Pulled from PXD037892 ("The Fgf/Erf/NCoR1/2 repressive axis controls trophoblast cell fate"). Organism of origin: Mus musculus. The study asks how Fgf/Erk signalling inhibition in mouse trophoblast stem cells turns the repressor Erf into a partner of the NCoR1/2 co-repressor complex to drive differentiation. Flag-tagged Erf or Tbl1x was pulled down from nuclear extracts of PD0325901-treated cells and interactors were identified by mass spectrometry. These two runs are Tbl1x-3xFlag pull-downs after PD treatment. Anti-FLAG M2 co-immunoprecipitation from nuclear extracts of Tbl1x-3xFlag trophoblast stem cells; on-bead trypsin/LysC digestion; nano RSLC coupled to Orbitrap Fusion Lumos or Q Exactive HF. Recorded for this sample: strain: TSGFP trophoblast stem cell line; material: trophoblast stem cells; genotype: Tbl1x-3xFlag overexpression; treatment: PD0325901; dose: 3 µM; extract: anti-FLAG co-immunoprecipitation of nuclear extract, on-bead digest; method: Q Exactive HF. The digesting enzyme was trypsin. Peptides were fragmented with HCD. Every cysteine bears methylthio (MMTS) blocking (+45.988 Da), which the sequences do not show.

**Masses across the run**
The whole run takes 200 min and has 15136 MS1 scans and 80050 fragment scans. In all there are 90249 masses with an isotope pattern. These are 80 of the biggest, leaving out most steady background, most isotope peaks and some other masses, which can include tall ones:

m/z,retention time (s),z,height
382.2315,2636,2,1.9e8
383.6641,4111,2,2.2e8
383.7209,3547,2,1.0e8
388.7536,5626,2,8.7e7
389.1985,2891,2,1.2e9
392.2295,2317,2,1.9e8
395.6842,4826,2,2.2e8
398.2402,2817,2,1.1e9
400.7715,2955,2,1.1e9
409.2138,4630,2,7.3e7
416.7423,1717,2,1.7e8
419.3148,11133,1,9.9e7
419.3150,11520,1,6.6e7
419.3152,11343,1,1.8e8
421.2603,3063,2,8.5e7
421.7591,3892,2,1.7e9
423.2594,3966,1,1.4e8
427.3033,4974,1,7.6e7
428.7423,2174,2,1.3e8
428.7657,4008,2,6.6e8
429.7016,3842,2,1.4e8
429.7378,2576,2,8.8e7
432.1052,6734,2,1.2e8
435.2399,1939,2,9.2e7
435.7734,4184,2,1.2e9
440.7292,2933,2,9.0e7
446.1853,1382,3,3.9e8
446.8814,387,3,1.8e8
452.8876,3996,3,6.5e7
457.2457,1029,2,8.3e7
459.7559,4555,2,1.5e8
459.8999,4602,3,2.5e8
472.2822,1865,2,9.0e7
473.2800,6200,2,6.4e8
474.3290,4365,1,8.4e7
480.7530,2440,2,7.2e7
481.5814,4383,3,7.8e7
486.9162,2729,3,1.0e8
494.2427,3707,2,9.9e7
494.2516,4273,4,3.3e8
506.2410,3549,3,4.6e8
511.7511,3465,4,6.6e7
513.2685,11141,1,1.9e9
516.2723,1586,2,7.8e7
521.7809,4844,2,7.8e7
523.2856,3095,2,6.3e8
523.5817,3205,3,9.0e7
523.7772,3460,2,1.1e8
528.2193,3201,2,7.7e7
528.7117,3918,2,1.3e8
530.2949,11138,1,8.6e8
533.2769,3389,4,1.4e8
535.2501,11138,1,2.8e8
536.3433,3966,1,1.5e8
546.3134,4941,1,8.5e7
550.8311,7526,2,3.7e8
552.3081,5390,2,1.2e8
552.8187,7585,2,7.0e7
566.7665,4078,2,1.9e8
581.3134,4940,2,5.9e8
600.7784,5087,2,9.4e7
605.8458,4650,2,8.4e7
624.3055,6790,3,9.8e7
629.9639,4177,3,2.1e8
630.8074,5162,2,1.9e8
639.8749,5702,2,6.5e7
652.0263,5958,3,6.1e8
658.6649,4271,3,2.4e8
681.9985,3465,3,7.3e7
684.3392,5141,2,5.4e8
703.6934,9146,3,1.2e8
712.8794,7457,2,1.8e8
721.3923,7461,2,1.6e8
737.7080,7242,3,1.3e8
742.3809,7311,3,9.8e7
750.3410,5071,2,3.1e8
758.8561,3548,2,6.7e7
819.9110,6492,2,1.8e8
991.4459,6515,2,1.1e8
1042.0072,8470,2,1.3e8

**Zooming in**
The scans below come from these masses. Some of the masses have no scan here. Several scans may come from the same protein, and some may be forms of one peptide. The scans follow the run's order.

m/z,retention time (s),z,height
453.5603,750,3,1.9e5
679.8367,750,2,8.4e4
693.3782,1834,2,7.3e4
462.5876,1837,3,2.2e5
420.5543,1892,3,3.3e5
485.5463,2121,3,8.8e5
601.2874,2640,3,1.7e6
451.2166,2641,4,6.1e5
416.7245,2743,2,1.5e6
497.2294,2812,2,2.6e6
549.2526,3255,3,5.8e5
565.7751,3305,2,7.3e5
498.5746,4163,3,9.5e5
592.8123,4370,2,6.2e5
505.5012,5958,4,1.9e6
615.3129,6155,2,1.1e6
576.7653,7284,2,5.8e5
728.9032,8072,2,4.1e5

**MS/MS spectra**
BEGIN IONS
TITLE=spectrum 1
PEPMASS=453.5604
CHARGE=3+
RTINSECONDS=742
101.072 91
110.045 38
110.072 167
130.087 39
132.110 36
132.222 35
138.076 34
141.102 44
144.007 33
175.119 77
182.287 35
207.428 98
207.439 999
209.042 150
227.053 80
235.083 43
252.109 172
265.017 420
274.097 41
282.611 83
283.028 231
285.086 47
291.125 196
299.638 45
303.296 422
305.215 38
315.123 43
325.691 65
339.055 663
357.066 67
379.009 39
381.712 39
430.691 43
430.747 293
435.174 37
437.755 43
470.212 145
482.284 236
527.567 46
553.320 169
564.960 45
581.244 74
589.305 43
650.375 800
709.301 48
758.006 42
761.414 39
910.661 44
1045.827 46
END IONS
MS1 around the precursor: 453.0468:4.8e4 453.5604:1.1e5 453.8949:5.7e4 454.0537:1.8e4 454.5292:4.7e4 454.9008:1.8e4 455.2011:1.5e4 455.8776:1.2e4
Peptide: NHSNQQPAGHLR
Match probability: 99%
Protein: Breast cancer type 1 susceptibility protein homolog (Brca1, P48754)
Assignments:
- 650.375: y6
- 482.284: y4
- 291.125: b5^2
- 252.109: b2
- 553.320: y5
- 110.072: immonium H
- 101.072: immonium Q
- 282.611: b5-NH3^2
- 175.119: y1
- 581.244: b5
- 325.691: y6^2
- 709.301: b6
- 235.083: b2-NH3
- 430.691: b8-NH3^2
- 761.414: y7-NH3
- 435.174: b4-H2O

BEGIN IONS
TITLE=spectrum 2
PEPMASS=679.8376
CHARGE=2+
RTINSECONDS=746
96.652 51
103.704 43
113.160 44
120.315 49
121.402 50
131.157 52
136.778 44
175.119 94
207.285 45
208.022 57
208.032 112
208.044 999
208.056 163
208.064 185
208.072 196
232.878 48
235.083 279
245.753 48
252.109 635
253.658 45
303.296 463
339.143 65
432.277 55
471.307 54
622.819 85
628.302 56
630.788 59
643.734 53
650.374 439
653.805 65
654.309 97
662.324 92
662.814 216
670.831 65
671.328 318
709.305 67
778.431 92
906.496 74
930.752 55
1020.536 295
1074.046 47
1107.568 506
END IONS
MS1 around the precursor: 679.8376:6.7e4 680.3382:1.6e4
Same neutral mass as scan 1, in a different charge state and at about the same time. Recurring here: that scan's b2, b6, y1 and y6.
Peptide: NHSNQQPAGHLR
Match probability: 99%
Protein: Breast cancer type 1 susceptibility protein homolog (Brca1, P48754)
Assignments:
- 252.109: b2
- 1107.568: y10
- 650.374: y6
- 671.328: precursor-NH3^2
- 1020.536: y9
- 235.083: b2-NH3
- 175.119: y1
- 778.431: y7
- 622.819: y11^2
- 906.496: y8
- 709.305: b6
- 670.831: precursor-H2O^2
- 339.143: b3

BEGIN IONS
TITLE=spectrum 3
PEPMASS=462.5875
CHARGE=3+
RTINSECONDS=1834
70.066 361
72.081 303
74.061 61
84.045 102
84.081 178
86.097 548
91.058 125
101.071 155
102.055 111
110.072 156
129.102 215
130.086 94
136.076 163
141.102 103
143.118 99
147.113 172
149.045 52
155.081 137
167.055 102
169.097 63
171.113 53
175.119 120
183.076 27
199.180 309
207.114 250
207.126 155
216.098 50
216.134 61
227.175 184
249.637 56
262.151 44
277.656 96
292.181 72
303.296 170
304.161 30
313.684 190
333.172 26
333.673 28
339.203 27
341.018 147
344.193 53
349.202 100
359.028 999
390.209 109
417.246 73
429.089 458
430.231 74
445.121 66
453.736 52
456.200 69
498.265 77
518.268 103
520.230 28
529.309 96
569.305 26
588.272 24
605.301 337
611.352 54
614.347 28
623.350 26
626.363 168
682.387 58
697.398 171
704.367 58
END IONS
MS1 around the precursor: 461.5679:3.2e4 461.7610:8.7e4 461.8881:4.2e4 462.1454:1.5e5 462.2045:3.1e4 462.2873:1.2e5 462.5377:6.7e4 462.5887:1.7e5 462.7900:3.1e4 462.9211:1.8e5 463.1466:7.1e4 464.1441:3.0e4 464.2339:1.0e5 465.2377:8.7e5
Peptide: SKQPGIAVSQQSR
Match probability: 99%
Protein: Breast cancer type 1 susceptibility protein homolog (Brca1, P48754)
Assignments:
- 86.097: immonium L/I
- 70.066: immonium P
- 605.301: y5
- 72.081: immonium V
- 84.081: immonium K-NH3
- 101.071: immonium Q
- 175.119: y1
- 390.209: y3
- 518.268: y4
- 84.045: immonium Q-NH3
- 498.265: b5
- 216.134: b2
- 704.367: y6
- 682.387: b7
- 249.637: b5^2
- 611.352: b6
- 344.193: b3
- 262.151: y2
- 339.203: PGIA internal
- 588.272: y5-NH3

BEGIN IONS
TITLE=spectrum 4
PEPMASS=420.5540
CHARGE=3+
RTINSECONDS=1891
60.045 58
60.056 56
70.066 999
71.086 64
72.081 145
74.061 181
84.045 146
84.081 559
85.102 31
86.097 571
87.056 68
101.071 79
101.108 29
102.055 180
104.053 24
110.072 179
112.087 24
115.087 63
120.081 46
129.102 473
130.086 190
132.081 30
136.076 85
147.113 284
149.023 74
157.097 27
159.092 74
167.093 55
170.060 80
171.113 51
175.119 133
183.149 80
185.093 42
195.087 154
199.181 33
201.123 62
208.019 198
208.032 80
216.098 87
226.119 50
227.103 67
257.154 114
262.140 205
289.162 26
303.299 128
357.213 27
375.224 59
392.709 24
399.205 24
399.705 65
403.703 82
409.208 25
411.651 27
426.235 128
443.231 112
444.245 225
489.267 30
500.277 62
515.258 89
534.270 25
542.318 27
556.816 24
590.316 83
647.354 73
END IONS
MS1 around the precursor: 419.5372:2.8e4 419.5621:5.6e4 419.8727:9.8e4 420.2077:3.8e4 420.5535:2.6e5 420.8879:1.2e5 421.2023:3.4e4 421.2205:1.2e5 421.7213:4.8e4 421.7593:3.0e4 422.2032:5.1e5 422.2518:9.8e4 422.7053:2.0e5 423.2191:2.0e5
Peptide: KVESPETNIDK
Match probability: 99%
Protein: Zinc finger CCCH domain-containing protein 11A (Zc3h11a, Q6NZF1)
Assignments:
- 70.066: immonium P
- 86.097: immonium L/I
- 84.081: immonium K-NH3
- 129.102: y1-H2O
- 147.113: y1
- 444.245: b4
- 262.140: y2
- 130.086: y1-NH3
- 74.061: y1^2
- 102.055: immonium E
- 84.045: immonium E-H2O
- 72.081: immonium V
- 426.235: b4-H2O
- 216.098: TN internal
- 590.316: y5
- 87.056: immonium N
- 227.103: PE internal
- 399.705: y7-H2O^2
- 375.224: y3
- 60.045: immonium S
- 185.093: SP internal
- 489.267: y4
- 101.108: a1
- 357.213: b3
- 157.097: SP-CO internal

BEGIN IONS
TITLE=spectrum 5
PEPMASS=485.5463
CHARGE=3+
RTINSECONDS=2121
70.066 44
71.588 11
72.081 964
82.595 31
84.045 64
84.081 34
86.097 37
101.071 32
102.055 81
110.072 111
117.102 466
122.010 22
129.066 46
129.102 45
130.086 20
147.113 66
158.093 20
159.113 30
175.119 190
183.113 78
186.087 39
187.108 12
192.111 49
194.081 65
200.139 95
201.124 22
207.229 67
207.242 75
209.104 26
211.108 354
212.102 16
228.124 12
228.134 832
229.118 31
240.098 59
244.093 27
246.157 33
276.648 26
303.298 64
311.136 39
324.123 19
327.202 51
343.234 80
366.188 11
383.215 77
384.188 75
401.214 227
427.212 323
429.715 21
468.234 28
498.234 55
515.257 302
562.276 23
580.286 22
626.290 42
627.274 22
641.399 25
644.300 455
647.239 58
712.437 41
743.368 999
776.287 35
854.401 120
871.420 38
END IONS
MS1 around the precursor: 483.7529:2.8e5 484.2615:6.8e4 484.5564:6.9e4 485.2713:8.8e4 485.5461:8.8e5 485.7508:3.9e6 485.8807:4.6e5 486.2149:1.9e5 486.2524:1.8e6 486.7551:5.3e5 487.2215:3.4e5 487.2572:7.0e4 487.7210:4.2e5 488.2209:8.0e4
Peptide: ANAHSVVECDHAR
Match probability: 99%
Protein: Kinesin-like protein KIF11 (Kif11, Q6P9P6)
Assignments:
- 72.081: immonium V
- 175.119: y1
- 110.072: immonium H
- 102.055: immonium E
- 383.215: y3
- 84.045: immonium E-H2O
- 240.098: b3-NH3
- 647.239: y5
- 192.111: y3^2
- 186.087: b2
- 776.287: y6
- 246.157: y2
- 562.276: b6-H2O
- 580.286: b6
- 158.093: a2
- 324.123: y5^2
- 366.188: y3-NH3
Likely also present: VQVENPER, charge 2, m/z 485.75; its peaks: b2 228.134, b3 327.202, y3 401.214, y4 515.257, y5 644.300, y6 743.368

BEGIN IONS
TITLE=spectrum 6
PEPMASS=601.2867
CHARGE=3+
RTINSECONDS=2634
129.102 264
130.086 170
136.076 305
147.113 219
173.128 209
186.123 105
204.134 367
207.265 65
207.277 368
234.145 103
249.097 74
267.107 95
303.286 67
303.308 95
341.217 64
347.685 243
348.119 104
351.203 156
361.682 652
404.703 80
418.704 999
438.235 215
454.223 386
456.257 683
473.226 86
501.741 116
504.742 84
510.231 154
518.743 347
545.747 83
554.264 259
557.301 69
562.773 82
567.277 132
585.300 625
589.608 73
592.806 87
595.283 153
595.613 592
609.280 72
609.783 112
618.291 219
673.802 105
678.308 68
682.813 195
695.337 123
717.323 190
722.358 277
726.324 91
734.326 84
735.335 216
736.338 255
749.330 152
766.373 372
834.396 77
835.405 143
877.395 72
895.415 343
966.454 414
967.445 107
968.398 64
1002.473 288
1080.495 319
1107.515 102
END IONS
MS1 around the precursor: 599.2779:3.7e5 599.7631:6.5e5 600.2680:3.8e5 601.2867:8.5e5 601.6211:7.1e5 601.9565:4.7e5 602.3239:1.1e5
Peptide: RAIDEHNAEAQESFGK
Match probability: 99%
Protein: Kinesin-like protein KIF11 (Kif11, Q6P9P6)
Assignments:
- 418.704: b7^2
- 456.257: b4
- 361.682: b6^2
- 585.300: b5
- 595.613: precursor-NH3^3
- 966.454: y9
- 454.223: b8^2
- 766.373: y7
- 204.134: y2
- 518.743: b9^2
- 895.415: y8
- 1080.495: y10
- 722.358: b6
- 129.102: y1-H2O
- 554.264: b10^2
- 147.113: y1
- 618.291: b11^2
- 438.235: y4
- 682.813: b12^2
- 717.323: b13-H2O^2
- 130.086: y1-NH3
- 351.203: y3
- 510.231: b9-NH3^2
- 595.283: precursor-H2O^3
- 567.277: y5
- 695.337: y6
- 609.783: b11-NH3^2
- 186.123: y2-H2O
- 673.802: y12^2
- 1107.515: b10
- 267.107: EH internal
- 726.324: b13^2
- 545.747: b10-NH3^2
- 249.097: EH-H2O internal
- 609.280: y11^2
- 557.301: a5
- 678.308: y6-NH3

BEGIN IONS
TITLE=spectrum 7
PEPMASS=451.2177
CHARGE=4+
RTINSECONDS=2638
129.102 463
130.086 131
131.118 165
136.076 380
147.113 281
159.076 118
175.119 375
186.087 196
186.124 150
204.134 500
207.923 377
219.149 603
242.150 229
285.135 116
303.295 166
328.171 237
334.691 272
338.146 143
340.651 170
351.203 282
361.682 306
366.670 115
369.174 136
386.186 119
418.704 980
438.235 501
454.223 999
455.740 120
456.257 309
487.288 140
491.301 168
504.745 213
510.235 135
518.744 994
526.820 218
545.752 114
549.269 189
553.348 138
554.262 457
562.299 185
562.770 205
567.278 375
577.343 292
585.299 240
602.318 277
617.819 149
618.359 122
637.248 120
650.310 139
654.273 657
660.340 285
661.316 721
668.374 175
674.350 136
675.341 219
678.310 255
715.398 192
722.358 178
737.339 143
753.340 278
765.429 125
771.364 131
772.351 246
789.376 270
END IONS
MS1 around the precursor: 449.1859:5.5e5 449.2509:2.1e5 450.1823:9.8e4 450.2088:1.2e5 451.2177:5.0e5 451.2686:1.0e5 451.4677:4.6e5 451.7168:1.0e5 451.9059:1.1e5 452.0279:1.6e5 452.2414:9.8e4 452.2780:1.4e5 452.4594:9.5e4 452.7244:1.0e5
Same neutral mass as scan 6, in a different charge state and at about the same time. Shared peaks include that scan's b8^2, b9^2, b10^2, y1, y2, y3, y4 and y5.
Peptide: RAIDEHNAEAQESFGK
Match probability: 99%
Protein: Kinesin-like protein KIF11 (Kif11, Q6P9P6)
Assignments:
- 454.223: b8^2
- 518.744: b9^2
- 418.704: b7^2
- 438.235: y4
- 204.134: y2
- 129.102: y1-H2O
- 554.262: b10^2
- 567.278: y5
- 456.257: b4
- 361.682: b6^2
- 351.203: y3
- 147.113: y1
- 678.310: y6-NH3
- 585.299: b5
- 186.087: NA internal
- 549.269: y5-H2O
- 722.358: b6
- 186.124: y2-H2O
- 510.235: b9-NH3^2
- 130.086: y1-NH3
- 545.752: b10-NH3^2

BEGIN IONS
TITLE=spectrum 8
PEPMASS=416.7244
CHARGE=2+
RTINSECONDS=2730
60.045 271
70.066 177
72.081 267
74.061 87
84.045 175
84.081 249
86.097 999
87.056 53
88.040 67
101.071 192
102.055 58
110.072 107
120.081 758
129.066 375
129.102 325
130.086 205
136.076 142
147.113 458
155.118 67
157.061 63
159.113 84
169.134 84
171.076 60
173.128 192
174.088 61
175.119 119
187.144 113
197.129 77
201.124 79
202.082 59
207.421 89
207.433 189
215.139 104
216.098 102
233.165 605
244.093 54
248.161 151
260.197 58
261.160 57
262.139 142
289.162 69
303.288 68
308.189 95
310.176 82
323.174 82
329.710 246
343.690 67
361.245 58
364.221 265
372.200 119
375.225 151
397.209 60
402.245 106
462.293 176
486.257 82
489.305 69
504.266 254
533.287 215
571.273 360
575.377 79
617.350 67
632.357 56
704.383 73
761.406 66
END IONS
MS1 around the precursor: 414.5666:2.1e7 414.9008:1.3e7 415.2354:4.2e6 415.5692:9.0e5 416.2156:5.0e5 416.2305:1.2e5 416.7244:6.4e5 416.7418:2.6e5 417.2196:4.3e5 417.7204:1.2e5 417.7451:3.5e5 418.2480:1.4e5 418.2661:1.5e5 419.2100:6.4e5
Peptide: AGSLELDK
Match probability: 99%
Protein: Kinesin-like protein KIF11 (Kif11, Q6P9P6)
Assignments:
- 86.097: immonium L/I
- 147.113: y1
- 129.066: b2
- 129.102: y1-H2O
- 60.045: immonium S
- 504.266: y4
- 84.081: immonium K-NH3
- 130.086: y1-NH3
- 101.071: a2
- 84.045: immonium E-H2O
- 375.225: y3
- 262.139: y2
- 372.200: y7-H2O^2
- 216.098: b3
- 486.257: y4-H2O
- 704.383: y6
- 88.040: immonium D
- 617.350: y5
- 343.690: y6-H2O^2
- 761.406: y7
- 102.055: immonium E

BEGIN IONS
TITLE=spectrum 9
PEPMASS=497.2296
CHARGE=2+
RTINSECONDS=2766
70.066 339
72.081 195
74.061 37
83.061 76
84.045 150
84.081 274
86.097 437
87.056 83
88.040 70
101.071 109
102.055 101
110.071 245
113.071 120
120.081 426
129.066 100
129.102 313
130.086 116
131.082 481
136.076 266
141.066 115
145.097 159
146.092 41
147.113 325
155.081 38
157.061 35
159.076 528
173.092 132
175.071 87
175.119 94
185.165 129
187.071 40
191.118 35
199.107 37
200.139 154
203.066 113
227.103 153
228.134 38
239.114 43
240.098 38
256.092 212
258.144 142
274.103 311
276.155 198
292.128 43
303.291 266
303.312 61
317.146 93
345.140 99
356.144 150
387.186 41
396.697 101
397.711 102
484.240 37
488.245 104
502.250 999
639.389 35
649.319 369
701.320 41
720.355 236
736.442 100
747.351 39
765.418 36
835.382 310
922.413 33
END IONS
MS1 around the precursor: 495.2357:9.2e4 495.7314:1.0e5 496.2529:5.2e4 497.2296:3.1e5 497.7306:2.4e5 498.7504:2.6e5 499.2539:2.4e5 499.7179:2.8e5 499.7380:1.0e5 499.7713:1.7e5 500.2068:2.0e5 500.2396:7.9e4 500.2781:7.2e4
Peptide: ASDAFPEEK
Match probability: 99%
Protein: Breast cancer type 1 susceptibility protein homolog (Brca1, P48754)
Assignments:
- 502.250: y4
- 159.076: b2
- 131.082: a2
- 120.081: immonium F
- 649.319: y5
- 70.066: immonium P
- 147.113: y1
- 129.102: y1-H2O
- 274.103: b3
- 835.382: y7
- 84.081: immonium K-NH3
- 720.355: y6
- 256.092: b3-H2O
- 276.155: y2
- 227.103: PE internal
- 356.144: PEE internal
- 84.045: immonium E-H2O
- 258.144: y2-H2O
- 130.086: y1-NH3
- 141.066: b2-H2O
- 203.066: SD internal
- 102.055: immonium E
- 345.140: b4
- 317.146: a4
- 175.071: SD-CO internal
- 88.040: immonium D
- 387.186: y3-H2O
- 187.071: DA internal
- 484.240: y4-H2O
- 199.107: PE-CO internal
- 922.413: y8

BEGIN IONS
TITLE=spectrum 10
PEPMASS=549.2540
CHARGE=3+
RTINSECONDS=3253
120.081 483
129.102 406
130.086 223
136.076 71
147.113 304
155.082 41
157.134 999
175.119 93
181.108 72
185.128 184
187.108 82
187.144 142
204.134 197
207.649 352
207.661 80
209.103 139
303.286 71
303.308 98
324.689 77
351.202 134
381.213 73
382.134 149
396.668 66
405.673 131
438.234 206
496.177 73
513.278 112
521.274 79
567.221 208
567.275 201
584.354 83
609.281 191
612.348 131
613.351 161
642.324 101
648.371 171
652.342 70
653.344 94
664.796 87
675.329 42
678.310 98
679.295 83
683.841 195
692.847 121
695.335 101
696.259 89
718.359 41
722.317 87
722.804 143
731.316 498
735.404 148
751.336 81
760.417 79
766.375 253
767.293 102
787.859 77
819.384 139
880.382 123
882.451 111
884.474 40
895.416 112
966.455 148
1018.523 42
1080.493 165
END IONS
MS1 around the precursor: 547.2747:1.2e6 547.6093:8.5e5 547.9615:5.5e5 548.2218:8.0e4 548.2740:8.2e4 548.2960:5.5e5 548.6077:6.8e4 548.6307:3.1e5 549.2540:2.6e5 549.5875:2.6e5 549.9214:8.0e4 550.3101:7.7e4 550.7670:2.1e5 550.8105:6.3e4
Compared with scan 6, the neutral mass is about 156.10 Da lighter. Shared peaks include scan 6's y4, y5, y6, y7, y8, y9, y10 and y11^2.
Peptide: AIDEHNAEAQESFGK
Match probability: 99%
Protein: Kinesin-like protein KIF11 (Kif11, Q6P9P6)
Assignments:
- 157.134: a2
- 731.316: y13^2
- 120.081: immonium F
- 129.102: y1-H2O
- 147.113: y1
- 766.375: y7
- 130.086: y1-NH3
- 438.234: y4
- 567.275: y5
- 204.134: y2
- 609.281: y11^2
- 185.128: b2
- 1080.493: y10
- 382.134: DEH internal
- 966.455: y9
- 722.804: y13-NH3^2
- 351.202: y3
- 880.382: b8
- 895.416: y8
- 695.335: y6
- 678.310: y6-NH3
- 722.317: y13-H2O^2
- 664.796: y12-H2O^2
- 187.108: y2-NH3
- 751.336: b7
- 787.859: y14^2
- 496.177: DEHN internal

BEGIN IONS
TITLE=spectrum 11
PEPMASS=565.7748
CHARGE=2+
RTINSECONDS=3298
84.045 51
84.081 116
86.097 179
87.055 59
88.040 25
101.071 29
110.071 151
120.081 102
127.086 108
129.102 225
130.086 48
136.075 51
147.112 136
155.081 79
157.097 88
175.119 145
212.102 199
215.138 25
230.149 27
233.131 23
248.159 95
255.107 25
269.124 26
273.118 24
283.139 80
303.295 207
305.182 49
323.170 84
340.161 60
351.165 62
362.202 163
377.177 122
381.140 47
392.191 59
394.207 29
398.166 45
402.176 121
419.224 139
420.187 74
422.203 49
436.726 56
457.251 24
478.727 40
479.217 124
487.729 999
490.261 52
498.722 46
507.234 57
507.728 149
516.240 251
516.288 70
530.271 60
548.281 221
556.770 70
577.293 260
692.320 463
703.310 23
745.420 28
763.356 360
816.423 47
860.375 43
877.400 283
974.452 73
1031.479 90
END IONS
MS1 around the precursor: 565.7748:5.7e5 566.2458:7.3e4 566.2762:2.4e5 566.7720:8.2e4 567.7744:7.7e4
Peptide: VGPNADSLSDR
Match probability: 99%
Protein: Breast cancer type 1 susceptibility protein homolog (Brca1, P48754)
Assignments:
- 487.729: y9^2
- 692.320: y6
- 763.356: y7
- 877.400: y8
- 577.293: y5
- 516.240: y10^2
- 129.102: a2
- 212.102: PN internal
- 86.097: immonium L/I
- 507.728: y10-NH3^2
- 175.119: y1
- 479.217: y9-NH3^2
- 377.177: y3
- 127.086: GP-CO internal
- 1031.479: y10
- 157.097: b2
- 283.139: PNA internal
- 155.081: GP internal
- 974.452: y9
- 556.770: precursor-H2O^2
- 351.165: b4-NH3
- 340.161: GPNA internal
- 87.055: immonium N
- 507.234: y10-H2O^2
- 490.261: y4
- 422.203: b5-NH3
- 398.166: PNAD internal
- 860.375: y8-NH3
- 478.727: y9-H2O^2
- 269.124: GPN internal
- 88.040: immonium D
- 273.118: y2-NH3

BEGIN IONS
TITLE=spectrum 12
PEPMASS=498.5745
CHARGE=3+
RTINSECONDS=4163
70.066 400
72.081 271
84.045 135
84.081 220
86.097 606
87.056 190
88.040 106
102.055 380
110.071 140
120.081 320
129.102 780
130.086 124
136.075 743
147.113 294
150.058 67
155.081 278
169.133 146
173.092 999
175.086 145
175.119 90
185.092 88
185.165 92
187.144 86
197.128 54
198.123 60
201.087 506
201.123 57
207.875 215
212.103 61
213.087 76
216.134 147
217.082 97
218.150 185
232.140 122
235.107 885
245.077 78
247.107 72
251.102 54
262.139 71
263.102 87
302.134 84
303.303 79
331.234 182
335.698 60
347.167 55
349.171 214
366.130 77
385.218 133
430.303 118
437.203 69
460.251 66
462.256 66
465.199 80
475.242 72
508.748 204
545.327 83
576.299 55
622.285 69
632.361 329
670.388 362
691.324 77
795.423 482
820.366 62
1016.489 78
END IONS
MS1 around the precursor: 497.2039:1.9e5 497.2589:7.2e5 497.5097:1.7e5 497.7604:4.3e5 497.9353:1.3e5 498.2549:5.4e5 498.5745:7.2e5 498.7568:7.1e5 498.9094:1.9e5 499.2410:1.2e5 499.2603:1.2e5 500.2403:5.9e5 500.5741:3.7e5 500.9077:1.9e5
Peptide: DFSKPVEDNISDK
Match probability: 99%
Protein: Breast cancer type 1 susceptibility protein homolog (Brca1, P48754)
Assignments:
- 235.107: a2
- 129.102: y1-H2O
- 86.097: immonium L/I
- 70.066: immonium P
- 102.055: immonium E
- 120.081: immonium F
- 147.113: y1
- 72.081: immonium V
- 84.081: immonium K-NH3
- 349.171: y3
- 508.748: y9^2
- 87.056: immonium N
- 84.045: immonium E-H2O
- 130.086: y1-NH3
- 88.040: a1
- 263.102: b2
- 1016.489: y9
- 691.324: y6
- 262.139: y2
- 462.256: y4
- 460.251: FSKP internal
- 820.366: y7
- 576.299: y5

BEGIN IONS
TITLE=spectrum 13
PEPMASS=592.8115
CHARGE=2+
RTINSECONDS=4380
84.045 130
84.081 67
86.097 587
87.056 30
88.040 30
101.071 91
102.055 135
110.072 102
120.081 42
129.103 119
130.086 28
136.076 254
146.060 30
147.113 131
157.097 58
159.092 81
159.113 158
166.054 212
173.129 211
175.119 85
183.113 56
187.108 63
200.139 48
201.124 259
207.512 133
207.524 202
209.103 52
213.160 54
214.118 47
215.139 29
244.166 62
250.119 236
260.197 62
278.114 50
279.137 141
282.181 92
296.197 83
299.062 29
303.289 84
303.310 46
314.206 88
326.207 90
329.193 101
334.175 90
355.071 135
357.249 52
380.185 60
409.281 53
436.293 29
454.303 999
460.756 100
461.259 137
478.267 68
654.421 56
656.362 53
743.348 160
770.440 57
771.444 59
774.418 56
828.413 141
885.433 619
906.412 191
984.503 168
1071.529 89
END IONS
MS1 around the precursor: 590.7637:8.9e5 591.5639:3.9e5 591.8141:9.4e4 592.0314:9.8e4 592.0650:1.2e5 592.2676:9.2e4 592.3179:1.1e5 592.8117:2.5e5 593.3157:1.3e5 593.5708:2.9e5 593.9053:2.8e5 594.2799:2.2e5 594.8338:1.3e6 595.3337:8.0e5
Peptide: LSVGGDSDPPLK
Match probability: 99%
Protein: Zinc finger CCCH domain-containing protein 11A (Zc3h11a, Q6NZF1)
Assignments:
- 454.303: y4
- 885.433: y9
- 86.097: immonium L/I
- 201.124: b2
- 173.129: a2
- 984.503: y10
- 159.113: SV-CO internal
- 828.413: y8
- 147.113: y1
- 129.103: y1-H2O
- 282.181: b3-H2O
- 1071.529: y11
- 84.081: immonium K-NH3
- 187.108: SV internal
- 260.197: y2
- 157.097: VG internal
- 183.113: b2-H2O
- 656.362: y6
- 357.249: y3
- 214.118: VGG internal
- 88.040: immonium D
- 436.293: y4-H2O
- 130.086: y1-NH3

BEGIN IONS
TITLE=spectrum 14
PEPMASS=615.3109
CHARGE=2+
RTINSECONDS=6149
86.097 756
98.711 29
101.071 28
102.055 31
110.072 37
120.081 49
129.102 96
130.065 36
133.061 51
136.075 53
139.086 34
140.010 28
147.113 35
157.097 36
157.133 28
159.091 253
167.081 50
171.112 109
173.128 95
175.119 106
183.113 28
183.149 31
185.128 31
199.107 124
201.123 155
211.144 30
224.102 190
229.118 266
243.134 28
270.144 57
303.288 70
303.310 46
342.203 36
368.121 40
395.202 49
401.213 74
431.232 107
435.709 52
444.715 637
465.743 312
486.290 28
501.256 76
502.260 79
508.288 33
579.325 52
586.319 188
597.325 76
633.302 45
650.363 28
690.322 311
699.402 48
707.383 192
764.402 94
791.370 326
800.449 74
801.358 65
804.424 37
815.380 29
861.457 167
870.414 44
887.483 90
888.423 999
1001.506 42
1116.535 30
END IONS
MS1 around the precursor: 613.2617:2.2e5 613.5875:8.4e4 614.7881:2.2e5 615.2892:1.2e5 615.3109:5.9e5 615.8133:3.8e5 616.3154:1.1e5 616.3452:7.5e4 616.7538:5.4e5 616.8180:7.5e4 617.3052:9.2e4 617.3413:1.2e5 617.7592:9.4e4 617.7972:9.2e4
Peptide: LDIPTGMTPER
Match probability: 99%
Protein: Kinesin-like protein KIF11 (Kif11, Q6P9P6)
Assignments:
- 888.423: y8
- 86.097: immonium L/I
- 444.715: y8^2
- 791.370: y7
- 690.322: y6
- 229.118: b2
- 201.123: a2
- 199.107: PT internal
- 171.112: PT-CO internal
- 175.119: y1
- 502.260: y4
- 597.325: b6
- 501.256: y9^2
- 401.213: y3
- 435.709: y8-H2O^2
- 633.302: y5
- 870.414: y8-H2O
- 1001.506: y9
- 342.203: b3
- 183.149: IP-CO internal
- 102.055: immonium E
- 211.144: IP internal
- 1116.535: y10
Likely also present: GVWSTLPVNEK, charge 2, m/z 615.33; its peaks: y1 147.113, b2 157.097, y5 586.319, y6 699.402, y7 800.449, y8 887.483

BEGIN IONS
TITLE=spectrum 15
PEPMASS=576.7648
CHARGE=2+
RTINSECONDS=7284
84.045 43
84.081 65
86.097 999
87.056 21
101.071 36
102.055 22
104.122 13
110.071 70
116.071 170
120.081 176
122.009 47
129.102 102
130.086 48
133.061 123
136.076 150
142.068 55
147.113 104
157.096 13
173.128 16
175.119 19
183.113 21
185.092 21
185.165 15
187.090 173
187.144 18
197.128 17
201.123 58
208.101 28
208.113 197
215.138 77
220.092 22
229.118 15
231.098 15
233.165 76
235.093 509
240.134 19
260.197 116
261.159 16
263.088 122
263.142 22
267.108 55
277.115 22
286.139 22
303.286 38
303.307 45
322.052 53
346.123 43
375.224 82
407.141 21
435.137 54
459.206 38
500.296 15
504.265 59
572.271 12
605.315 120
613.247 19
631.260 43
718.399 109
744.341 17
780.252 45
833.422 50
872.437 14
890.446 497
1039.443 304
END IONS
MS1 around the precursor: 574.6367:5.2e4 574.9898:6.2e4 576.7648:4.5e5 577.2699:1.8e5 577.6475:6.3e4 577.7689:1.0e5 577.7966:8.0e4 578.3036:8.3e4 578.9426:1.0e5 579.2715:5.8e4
Peptide: LCGDLTEDLK
Match probability: 99%
Protein: Kinesin-like protein KIF11 (Kif11, Q6P9P6)
Assignments:
- 86.097: immonium L/I
- 235.093: a2
- 890.446: y8
- 1039.443: y9
- 263.088: b2
- 605.315: y5
- 260.197: y2
- 718.399: y6
- 147.113: y1
- 129.102: y1-H2O
- 375.224: y3
- 215.138: LT internal
- 84.081: immonium K-NH3
- 504.265: y4
- 201.123: DL-CO internal
- 435.137: b4
- 322.052: CGD internal
- 833.422: y7
- 130.086: y1-NH3
- 631.260: b6-H2O
- 346.123: TED internal
- 84.045: immonium E-H2O
- 459.206: DLTE internal
- 102.055: immonium E
- 286.139: GDL internal
- 407.141: a4
- 187.144: LT-CO internal
- 197.128: LT-H2O internal
- 229.118: DL internal
- 231.098: TE internal
- 872.437: y8-H2O

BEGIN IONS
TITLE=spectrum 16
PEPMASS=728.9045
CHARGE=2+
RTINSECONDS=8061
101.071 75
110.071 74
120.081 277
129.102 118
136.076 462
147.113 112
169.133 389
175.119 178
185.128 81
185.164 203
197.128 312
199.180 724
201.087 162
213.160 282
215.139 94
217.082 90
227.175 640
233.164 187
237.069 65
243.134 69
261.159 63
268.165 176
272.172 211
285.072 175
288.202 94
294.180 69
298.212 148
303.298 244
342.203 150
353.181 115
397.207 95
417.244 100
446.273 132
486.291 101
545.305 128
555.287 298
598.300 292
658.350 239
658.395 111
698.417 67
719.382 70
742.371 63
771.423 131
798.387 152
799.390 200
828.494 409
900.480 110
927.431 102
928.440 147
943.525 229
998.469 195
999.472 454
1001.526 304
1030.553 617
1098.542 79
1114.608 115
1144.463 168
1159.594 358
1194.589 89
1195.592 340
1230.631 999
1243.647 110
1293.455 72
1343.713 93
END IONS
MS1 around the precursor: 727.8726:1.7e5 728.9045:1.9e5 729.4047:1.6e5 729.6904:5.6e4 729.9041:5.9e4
Peptide: ILAESDGLLQELR
Match probability: 99%
Protein: Kinesin-like protein KIF11 (Kif11, Q6P9P6)
Assignments:
- 1230.631: y11
- 199.180: a2
- 227.175: b2
- 1030.553: y9
- 828.494: y7
- 1159.594: y10
- 943.525: y8
- 175.119: y1
- 298.212: b3
- 545.305: y4
- 417.244: y3
- 288.202: y2
- 1343.713: y12
- 101.071: immonium Q

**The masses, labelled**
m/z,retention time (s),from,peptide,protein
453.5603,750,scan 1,NHSNQQPAGHLR,Brca1
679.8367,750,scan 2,NHSNQQPAGHLR,Brca1
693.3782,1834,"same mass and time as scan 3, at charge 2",SKQPGIAVSQQSR,Brca1
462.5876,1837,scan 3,SKQPGIAVSQQSR,Brca1
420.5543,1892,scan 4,KVESPETNIDK,Zc3h11a
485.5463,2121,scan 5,ANAHSVVECDHAR,Kif11
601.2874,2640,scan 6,RAIDEHNAEAQESFGK,Kif11
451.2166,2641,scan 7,RAIDEHNAEAQESFGK,Kif11
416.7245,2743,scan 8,AGSLELDK,Kif11
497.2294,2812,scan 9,ASDAFPEEK,Brca1
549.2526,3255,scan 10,AIDEHNAEAQESFGK,Kif11
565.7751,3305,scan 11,VGPNADSLSDR,Brca1
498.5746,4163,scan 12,DFSKPVEDNISDK,Brca1
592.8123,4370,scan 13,LSVGGDSDPPLK,Zc3h11a
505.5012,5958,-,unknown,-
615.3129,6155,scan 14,LDIPTGMTPER,Kif11
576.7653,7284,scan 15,LCGDLTEDLK,Kif11
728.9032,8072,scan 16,ILAESDGLLQELR,Kif11

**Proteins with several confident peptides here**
- Scans 1, 2, 3, 9, 11 and 12: 5 peptides of Breast cancer type 1 susceptibility protein homolog (Brca1, P48754). These scans cover residues 305-317, 337-347, 444-456, 646-657 and 685-693 of its 1812 residues.
- Scans 4 and 13: 2 peptides of Zinc finger CCCH domain-containing protein 11A (Zc3h11a, Q6NZF1). These scans cover residues 288-299 and 309-319 of its 792 residues.
- Scans 5, 6, 7, 8, 10, 14, 15 and 16: 7 peptides of Kinesin-like protein KIF11 (Kif11, Q6P9P6). These scans cover residues 34-46, 520-535, 702-711, 771-783, 892-899 and 918-928 of its 1052 residues.